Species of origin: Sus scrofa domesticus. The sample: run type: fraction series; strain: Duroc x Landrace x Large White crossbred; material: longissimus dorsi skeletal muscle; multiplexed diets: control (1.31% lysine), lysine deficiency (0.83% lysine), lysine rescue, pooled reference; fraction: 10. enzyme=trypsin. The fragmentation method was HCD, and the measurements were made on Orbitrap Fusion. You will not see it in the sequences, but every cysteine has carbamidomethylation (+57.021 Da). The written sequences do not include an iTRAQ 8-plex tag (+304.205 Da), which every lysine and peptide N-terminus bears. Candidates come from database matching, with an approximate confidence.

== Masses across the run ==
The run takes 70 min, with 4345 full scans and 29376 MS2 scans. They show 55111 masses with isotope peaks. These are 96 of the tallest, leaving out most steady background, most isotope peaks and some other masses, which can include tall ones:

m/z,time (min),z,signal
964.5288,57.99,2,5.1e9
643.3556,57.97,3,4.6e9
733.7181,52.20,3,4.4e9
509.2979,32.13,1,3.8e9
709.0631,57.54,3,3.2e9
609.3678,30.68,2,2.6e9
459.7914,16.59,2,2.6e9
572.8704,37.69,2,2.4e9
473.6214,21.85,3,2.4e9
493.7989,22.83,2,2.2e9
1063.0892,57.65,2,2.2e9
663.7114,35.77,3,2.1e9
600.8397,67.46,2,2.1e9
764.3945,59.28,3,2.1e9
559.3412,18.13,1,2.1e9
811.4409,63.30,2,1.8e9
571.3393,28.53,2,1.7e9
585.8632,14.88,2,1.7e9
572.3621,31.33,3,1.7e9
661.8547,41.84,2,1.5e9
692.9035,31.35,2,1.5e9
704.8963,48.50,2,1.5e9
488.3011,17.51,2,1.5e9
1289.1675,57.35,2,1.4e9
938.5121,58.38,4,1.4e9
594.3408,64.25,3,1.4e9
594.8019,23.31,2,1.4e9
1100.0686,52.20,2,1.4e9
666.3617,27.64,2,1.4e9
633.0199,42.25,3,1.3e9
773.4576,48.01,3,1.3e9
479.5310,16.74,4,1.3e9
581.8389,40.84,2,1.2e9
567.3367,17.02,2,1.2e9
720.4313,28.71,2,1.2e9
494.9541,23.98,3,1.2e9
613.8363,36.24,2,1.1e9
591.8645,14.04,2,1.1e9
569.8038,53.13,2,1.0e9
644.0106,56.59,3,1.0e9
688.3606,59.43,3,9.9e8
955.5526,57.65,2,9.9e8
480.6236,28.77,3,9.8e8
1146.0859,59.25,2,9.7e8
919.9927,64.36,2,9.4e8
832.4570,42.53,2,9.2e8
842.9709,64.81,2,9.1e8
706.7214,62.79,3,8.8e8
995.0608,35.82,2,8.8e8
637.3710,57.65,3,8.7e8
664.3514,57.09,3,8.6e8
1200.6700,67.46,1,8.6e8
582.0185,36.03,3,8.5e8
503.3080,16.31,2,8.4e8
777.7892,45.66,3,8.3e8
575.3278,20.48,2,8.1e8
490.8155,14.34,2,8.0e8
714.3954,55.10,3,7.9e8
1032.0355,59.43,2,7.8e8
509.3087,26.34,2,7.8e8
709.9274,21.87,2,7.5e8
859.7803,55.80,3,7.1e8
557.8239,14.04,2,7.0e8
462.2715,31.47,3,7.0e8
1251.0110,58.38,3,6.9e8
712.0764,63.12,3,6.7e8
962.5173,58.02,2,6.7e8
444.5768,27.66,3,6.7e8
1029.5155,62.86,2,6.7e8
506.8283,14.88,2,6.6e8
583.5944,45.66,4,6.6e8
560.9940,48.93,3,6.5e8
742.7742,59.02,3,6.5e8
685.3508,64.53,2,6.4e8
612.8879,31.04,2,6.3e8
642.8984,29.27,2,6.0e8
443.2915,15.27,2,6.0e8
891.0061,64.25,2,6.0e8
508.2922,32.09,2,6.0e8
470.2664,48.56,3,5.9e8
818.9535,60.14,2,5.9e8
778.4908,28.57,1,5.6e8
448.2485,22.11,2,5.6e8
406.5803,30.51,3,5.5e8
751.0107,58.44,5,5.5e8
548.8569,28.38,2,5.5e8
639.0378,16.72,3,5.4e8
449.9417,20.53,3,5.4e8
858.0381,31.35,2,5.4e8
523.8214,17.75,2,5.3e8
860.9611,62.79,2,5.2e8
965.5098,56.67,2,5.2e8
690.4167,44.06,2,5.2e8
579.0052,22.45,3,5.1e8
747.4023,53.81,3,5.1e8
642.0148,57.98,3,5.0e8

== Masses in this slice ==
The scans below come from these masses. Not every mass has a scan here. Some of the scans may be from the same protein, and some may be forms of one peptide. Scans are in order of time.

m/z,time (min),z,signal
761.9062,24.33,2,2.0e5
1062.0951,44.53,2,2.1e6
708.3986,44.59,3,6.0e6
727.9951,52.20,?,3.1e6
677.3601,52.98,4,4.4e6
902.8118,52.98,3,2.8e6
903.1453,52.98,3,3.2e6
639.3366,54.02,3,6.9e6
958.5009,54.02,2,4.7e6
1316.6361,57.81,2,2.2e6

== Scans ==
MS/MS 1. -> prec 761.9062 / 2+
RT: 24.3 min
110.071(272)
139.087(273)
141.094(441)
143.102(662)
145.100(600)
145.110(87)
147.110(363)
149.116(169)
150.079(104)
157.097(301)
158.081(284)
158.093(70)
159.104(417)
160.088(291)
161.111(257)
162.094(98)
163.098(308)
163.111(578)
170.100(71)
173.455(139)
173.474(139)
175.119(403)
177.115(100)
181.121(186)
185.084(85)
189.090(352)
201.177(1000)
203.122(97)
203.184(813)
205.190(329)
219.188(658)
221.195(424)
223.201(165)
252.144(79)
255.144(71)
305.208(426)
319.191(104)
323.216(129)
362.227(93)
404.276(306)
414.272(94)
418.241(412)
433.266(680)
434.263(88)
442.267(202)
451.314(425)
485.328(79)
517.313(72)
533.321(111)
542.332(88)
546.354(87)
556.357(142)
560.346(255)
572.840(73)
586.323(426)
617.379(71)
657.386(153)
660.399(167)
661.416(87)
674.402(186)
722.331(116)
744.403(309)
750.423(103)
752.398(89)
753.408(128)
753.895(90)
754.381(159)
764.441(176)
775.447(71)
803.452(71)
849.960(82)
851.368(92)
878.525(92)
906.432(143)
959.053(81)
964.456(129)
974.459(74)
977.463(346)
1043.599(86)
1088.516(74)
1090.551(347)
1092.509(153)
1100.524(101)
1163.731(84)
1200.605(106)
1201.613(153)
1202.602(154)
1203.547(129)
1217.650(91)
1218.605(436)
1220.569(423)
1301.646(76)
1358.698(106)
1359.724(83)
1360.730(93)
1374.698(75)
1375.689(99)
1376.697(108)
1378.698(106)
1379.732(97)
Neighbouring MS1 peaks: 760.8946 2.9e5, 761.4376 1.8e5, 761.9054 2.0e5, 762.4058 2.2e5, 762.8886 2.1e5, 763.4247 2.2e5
Peak assignments:
- y1-NH3, 158.093
- y1, 175.119
- y4, 418.241
- b1, 433.266
- b2, 546.354
- p-NH3 2+, 753.408
- b5, 775.447
- y9, 906.432
- y10, 977.463
- y11, 1090.551
Peptide candidates: {"QIAASSQDSVGR": 0.90}

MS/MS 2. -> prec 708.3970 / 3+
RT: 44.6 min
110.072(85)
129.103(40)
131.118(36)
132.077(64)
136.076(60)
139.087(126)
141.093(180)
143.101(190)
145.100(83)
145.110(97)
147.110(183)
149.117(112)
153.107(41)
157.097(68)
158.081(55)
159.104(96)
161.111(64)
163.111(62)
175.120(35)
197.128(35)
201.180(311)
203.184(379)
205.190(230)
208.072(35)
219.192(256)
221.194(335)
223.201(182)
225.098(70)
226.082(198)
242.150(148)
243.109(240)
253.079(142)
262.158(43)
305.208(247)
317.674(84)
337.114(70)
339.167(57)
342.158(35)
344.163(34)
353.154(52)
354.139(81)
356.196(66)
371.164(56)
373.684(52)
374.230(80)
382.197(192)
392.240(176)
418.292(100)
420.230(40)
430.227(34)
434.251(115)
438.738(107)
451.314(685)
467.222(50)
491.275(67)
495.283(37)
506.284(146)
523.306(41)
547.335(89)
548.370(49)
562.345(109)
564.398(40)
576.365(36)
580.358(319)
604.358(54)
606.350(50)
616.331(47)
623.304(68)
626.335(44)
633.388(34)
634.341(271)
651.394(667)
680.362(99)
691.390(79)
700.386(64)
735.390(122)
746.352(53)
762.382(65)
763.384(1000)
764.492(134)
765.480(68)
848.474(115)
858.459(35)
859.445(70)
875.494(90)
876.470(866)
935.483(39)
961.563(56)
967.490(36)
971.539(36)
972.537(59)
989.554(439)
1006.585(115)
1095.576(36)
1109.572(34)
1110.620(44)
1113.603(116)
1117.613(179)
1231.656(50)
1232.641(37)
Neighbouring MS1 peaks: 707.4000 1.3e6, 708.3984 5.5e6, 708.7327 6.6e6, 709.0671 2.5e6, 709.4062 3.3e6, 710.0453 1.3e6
Peak assignments:
- int(LQ), 242.150
- int(NQ), 243.109
- int(QNQ), 371.164
- y4-NH3 2+, 374.230
- b1, 392.240
- y1, 451.314
- y6-NH3 2+, 495.283
- b2, 506.284
- y2-H2O, 562.345
- y2, 580.358
- a3, 606.350
- b3-H2O, 616.331
- y3-H2O, 633.388
- b3, 634.341
- y3, 651.394
- a4, 735.390
- b4-NH3, 746.352
- b4, 763.384
- a5, 848.474
- b5-H2O, 858.459
- b5-NH3, 859.445
- b5, 876.470
- a6, 961.563
- b6-H2O, 971.539
- b6-NH3, 972.537
- b6, 989.554
- y6, 1006.585
- b7, 1117.613
- b8, 1231.656
Peptide candidates: {"SNQELLQNQLAEK": 0.99}

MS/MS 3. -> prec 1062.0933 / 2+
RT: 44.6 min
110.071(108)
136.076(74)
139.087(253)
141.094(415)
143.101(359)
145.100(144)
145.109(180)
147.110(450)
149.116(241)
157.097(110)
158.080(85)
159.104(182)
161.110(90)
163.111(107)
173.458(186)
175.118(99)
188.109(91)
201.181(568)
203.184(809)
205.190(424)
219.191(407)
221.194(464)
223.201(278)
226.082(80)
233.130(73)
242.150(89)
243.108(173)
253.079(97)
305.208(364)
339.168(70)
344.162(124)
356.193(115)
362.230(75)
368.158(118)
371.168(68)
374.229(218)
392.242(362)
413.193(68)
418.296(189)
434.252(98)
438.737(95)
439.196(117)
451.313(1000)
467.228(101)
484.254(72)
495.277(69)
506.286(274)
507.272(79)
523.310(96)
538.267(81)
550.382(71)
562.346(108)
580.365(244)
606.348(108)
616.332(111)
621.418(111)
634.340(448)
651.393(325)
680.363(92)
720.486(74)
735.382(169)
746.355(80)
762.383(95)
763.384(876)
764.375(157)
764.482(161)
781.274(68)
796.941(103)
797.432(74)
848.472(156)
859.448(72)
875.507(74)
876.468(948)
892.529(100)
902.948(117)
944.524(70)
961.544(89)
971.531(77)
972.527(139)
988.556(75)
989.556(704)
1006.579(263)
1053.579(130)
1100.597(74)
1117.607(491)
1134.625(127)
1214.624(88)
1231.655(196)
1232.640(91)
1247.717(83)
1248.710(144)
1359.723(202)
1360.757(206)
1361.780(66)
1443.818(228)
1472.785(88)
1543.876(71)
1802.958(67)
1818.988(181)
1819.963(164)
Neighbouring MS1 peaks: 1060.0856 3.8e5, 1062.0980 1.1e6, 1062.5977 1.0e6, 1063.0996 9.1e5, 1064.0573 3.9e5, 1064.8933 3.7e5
Same neutral mass as scan 2, in a different charge state and at about the same time. Shared peaks include scan 2's b5, b6, b7, b8, y1, y2, y3 and y6.
Peak assignments:
- int(LQ), 242.150
- int(NQ), 243.108
- int(LQN), 356.193
- b1, 392.242
- y1, 451.313
- y6-NH3 2+, 495.277
- b2, 506.286
- y2-H2O, 562.346
- y2, 580.365
- a3, 606.348
- b3-H2O, 616.332
- b3, 634.340
- y3, 651.393
- b4-NH3, 746.355
- b4, 763.384
- y4, 764.482
- a5, 848.472
- b5-NH3, 859.448
- y5-NH3, 875.507
- b5, 876.468
- y5, 892.529
- b6-H2O, 971.531
- b6-NH3, 972.527
- y6-H2O, 988.556
- b6, 989.556
- y6, 1006.579
- p-NH3 2+, 1053.579
- b7-NH3, 1100.597
- b7, 1117.607
- y7, 1134.625
- b8-NH3, 1214.624
- b8, 1231.655
- y8, 1247.717
- b9, 1359.723
- b10, 1472.785
Peptide candidates: {"SNQELLQNQLAEK": 0.99}

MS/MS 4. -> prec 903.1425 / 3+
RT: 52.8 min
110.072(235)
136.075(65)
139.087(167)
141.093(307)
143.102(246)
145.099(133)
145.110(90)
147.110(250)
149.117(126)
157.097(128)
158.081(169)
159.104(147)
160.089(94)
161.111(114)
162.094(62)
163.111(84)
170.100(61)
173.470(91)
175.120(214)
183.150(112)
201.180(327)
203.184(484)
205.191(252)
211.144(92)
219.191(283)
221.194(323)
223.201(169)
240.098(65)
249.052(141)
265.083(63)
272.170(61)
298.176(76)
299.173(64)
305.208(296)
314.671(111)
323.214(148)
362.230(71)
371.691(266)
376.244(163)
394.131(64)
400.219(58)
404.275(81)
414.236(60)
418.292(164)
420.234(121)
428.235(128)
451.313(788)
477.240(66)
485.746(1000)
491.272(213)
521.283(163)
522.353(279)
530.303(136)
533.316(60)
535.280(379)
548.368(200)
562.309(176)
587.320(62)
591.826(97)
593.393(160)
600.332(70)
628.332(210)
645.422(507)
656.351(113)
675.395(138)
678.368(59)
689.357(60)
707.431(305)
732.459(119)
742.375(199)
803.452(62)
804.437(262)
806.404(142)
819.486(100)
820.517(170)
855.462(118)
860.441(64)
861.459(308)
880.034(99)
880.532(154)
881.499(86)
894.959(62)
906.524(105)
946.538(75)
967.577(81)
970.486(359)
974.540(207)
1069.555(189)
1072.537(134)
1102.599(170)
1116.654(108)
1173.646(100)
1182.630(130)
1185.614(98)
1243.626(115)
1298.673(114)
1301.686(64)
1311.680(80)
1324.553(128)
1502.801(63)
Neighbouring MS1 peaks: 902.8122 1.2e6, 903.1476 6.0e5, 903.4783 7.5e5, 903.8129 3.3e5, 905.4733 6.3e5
Peak assignments:
- int(PLS), 298.176
- int(GLQ), 299.173
- y3 2+, 323.214
- b1, 376.244
- y1, 451.313
- y2, 548.368
- b3, 562.309
- y3, 645.422
- b4, 675.395
- y4, 732.459
- b5, 804.437
- y5, 819.486
- b6, 861.459
- y6, 906.524
- b7, 974.540
- b8, 1102.599
- y8, 1116.654
- b9, 1173.646
- b10, 1301.686
Peptide candidates: {"AGELEGLQAQCEPLSSSPPK selected as M+1": 0.99}

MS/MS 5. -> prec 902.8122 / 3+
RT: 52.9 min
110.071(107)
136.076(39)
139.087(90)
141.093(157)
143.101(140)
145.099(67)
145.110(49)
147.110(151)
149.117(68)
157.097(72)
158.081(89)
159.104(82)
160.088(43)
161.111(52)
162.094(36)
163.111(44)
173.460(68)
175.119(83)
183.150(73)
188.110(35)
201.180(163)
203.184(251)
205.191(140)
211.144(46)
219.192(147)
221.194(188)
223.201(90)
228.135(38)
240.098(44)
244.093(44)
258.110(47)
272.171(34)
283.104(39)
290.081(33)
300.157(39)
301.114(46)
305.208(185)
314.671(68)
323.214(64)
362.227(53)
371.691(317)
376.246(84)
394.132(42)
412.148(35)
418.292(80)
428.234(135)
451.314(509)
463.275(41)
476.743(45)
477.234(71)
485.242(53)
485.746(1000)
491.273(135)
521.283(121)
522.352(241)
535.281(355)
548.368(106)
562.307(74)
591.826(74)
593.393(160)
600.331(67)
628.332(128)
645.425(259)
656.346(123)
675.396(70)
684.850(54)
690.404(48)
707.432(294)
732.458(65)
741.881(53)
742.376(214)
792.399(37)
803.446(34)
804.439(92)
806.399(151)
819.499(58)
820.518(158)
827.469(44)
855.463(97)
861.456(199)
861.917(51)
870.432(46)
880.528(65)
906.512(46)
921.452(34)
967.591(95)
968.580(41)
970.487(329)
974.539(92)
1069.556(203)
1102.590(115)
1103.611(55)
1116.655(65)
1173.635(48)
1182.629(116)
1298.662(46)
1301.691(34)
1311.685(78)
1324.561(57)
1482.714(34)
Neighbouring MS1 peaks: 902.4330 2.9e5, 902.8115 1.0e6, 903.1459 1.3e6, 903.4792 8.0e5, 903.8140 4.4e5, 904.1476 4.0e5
Peak assignments:
- y3 2+, 323.214
- b1, 376.246
- y1, 451.314
- y2, 548.368
- b3, 562.307
- y3, 645.425
- b4, 675.396
- y4, 732.458
- b5, 804.439
- y5, 819.499
- b6, 861.456
- y6, 906.512
- b7, 974.539
- b8, 1102.590
- y8, 1116.655
- b9, 1173.635
- b10, 1301.691
Peptide candidates: {"AGELEGLQAQCEPLSSSPPK": 0.99}

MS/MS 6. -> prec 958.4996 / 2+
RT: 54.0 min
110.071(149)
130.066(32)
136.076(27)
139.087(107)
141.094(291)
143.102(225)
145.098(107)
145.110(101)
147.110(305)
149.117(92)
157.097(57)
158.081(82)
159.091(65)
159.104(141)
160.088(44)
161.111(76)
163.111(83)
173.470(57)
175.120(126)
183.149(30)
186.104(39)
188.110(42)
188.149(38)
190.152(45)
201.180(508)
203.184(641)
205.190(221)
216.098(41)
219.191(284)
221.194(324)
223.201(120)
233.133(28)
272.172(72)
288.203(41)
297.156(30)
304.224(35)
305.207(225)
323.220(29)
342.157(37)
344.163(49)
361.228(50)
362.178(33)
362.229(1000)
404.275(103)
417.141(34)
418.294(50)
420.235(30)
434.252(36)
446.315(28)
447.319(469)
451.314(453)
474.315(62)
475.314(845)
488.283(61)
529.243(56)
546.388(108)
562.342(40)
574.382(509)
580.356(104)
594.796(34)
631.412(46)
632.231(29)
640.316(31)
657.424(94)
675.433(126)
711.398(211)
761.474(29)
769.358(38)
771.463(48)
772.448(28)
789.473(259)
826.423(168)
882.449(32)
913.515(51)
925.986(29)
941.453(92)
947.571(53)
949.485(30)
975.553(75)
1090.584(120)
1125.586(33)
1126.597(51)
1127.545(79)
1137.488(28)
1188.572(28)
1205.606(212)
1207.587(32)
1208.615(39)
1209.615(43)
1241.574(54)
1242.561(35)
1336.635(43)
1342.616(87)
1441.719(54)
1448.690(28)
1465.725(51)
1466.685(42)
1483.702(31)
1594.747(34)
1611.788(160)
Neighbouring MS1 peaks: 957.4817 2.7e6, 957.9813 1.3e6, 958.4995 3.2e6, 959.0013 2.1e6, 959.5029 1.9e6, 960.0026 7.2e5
Peak assignments:
- immonium W, 159.091
- int(TN), 216.098
- b1, 362.229
- int(WDD), 417.141
- a2, 447.319
- y1, 451.314
- b2, 475.314
- a3, 546.388
- y2-H2O, 562.342
- b3, 574.382
- y2, 580.356
- b4-H2O, 657.424
- b4, 675.433
- y3, 711.398
- a5, 761.474
- b5-H2O, 771.463
- b5-NH3, 772.448
- b5, 789.473
- y4, 826.423
- y5, 941.453
- p-H2O 2+, 949.485
- b6, 975.553
- b7, 1090.584
- y6, 1127.545
- b8-NH3, 1188.572
- b8, 1205.606
- y7, 1241.574
- b9, 1336.635
- y8, 1342.616
Peptide candidates: {"GIVTNWDDMEK": 0.99}

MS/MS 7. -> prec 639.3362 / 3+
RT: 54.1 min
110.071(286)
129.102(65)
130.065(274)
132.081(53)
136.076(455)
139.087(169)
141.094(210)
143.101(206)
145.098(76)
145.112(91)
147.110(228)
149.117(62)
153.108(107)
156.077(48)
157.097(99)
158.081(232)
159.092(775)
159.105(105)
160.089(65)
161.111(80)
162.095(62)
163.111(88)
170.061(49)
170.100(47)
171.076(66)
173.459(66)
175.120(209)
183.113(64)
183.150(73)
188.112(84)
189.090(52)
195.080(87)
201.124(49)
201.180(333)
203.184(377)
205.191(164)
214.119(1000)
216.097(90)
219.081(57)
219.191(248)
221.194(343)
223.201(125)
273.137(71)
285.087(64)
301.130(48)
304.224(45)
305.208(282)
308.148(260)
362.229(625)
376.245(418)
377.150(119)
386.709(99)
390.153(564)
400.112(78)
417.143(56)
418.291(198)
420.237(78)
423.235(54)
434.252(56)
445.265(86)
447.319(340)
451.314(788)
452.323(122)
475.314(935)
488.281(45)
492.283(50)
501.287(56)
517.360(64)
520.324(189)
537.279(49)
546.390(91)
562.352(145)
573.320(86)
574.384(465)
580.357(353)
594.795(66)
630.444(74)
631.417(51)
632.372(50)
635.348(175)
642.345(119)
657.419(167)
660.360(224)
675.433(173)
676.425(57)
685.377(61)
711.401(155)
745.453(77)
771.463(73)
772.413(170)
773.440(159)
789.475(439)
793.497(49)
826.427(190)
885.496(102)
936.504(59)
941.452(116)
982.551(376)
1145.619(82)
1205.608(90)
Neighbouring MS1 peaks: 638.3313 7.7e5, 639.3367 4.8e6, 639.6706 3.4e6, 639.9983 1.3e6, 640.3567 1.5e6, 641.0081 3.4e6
The same neutral mass as scan 6, at another charge and at about the same time. The peaks in common include scan 6's b4, b5, b8, y1, y2, y3, y4 and y5.
Peak assignments:
- immonium W, 159.092
- b1, 362.229
- a2, 447.319
- y1, 451.314
- b2, 475.314
- a3, 546.390
- y2-H2O, 562.352
- b3, 574.384
- y2, 580.357
- b4-H2O, 657.419
- b4, 675.433
- y3, 711.401
- b5-H2O, 771.463
- b5, 789.475
- y4, 826.427
- y5, 941.452
- b8, 1205.608
Peptide candidates: {"GIVTNWDDMEK": 0.99}

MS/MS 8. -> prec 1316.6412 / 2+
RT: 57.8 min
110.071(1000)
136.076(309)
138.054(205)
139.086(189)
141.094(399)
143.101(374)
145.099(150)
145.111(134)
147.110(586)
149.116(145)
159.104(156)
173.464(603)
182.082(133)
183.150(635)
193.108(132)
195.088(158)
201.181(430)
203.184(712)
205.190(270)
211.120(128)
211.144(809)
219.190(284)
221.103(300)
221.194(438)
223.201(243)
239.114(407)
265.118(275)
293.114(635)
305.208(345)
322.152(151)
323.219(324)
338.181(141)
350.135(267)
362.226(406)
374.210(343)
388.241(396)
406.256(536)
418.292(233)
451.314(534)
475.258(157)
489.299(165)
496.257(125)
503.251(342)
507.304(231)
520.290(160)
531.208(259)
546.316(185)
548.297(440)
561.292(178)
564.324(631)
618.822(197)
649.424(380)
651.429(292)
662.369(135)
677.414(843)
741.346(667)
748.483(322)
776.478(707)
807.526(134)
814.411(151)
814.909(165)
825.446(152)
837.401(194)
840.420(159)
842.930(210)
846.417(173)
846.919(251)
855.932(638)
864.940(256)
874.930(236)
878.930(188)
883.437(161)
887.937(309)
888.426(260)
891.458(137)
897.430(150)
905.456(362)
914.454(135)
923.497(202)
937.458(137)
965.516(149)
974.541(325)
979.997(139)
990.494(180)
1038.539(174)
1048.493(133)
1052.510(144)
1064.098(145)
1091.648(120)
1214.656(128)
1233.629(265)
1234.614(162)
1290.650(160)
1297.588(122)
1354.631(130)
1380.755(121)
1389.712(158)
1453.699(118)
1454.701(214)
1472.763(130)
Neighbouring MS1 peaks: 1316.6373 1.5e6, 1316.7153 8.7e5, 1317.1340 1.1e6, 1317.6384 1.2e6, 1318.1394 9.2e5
Peak assignments:
- immonium H, 110.071
- immonium Y, 136.076
- y1, 182.082
- int(VTH), 338.181
- y3-H2O, 350.135
- b1, 406.256
- b2-H2O, 489.299
- int(PIYE), 503.251
- b2, 507.304
- y4, 531.208
- b3-H2O, 546.316
- b3, 564.324
- b4, 677.414
- y6, 741.346
- a5, 748.483
- b5, 776.478
- b14-H2O 2+, 837.401
- y7, 840.420
- b14 2+, 846.417
- b14 2+ isotope, 846.919
- b15-H2O 2+, 887.937
- b16-H2O 2+, 937.458
- b7-CH4SO, 974.541
- b7, 1038.539
- b10-CH4SO, 1233.629
- b11-CH4SO, 1290.650
- b11, 1354.631
- b12-CH4SO, 1389.712
- b12, 1453.699
Peptide candidates: {"TTGIVM[Oxidation]DSGDGVTHTVPIYEGY": 0.99}

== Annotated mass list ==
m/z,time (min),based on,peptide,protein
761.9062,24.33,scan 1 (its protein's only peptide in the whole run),QIAASSQDSVGR,ALDH18A1 (rests on one peptide)
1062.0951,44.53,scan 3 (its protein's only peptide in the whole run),SNQELLQNQLAEK,General vesicular transport factor p115 (A0A480JSR1) (rests on one peptide)
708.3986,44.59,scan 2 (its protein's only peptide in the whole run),SNQELLQNQLAEK,General vesicular transport factor p115 (A0A480JSR1) (rests on one peptide)
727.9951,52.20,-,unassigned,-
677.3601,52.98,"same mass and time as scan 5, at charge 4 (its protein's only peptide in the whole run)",AGELEGLQAQCEPLSSSPPK,ATE1 (rests on one peptide)
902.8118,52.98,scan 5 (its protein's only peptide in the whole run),AGELEGLQAQCEPLSSSPPK,ATE1 (rests on one peptide)
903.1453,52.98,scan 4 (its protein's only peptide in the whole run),AGELEGLQAQCEPLSSSPPK selected as M+1,ATE1 (rests on one peptide)
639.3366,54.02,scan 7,GIVTNWDDMEK,ACTB
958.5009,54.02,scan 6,GIVTNWDDMEK,ACTB
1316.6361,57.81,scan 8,TTGIVM[Oxidation]DSGDGVTHTVPIYEGY,ACTB

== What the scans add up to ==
- Scans 6, 7 and 8: 2 peptides of Actin, cytoplasmic 1 (ACTB, Q6QAQ1). These scans cover residues 74-84 and 148-169 of its 375 residues.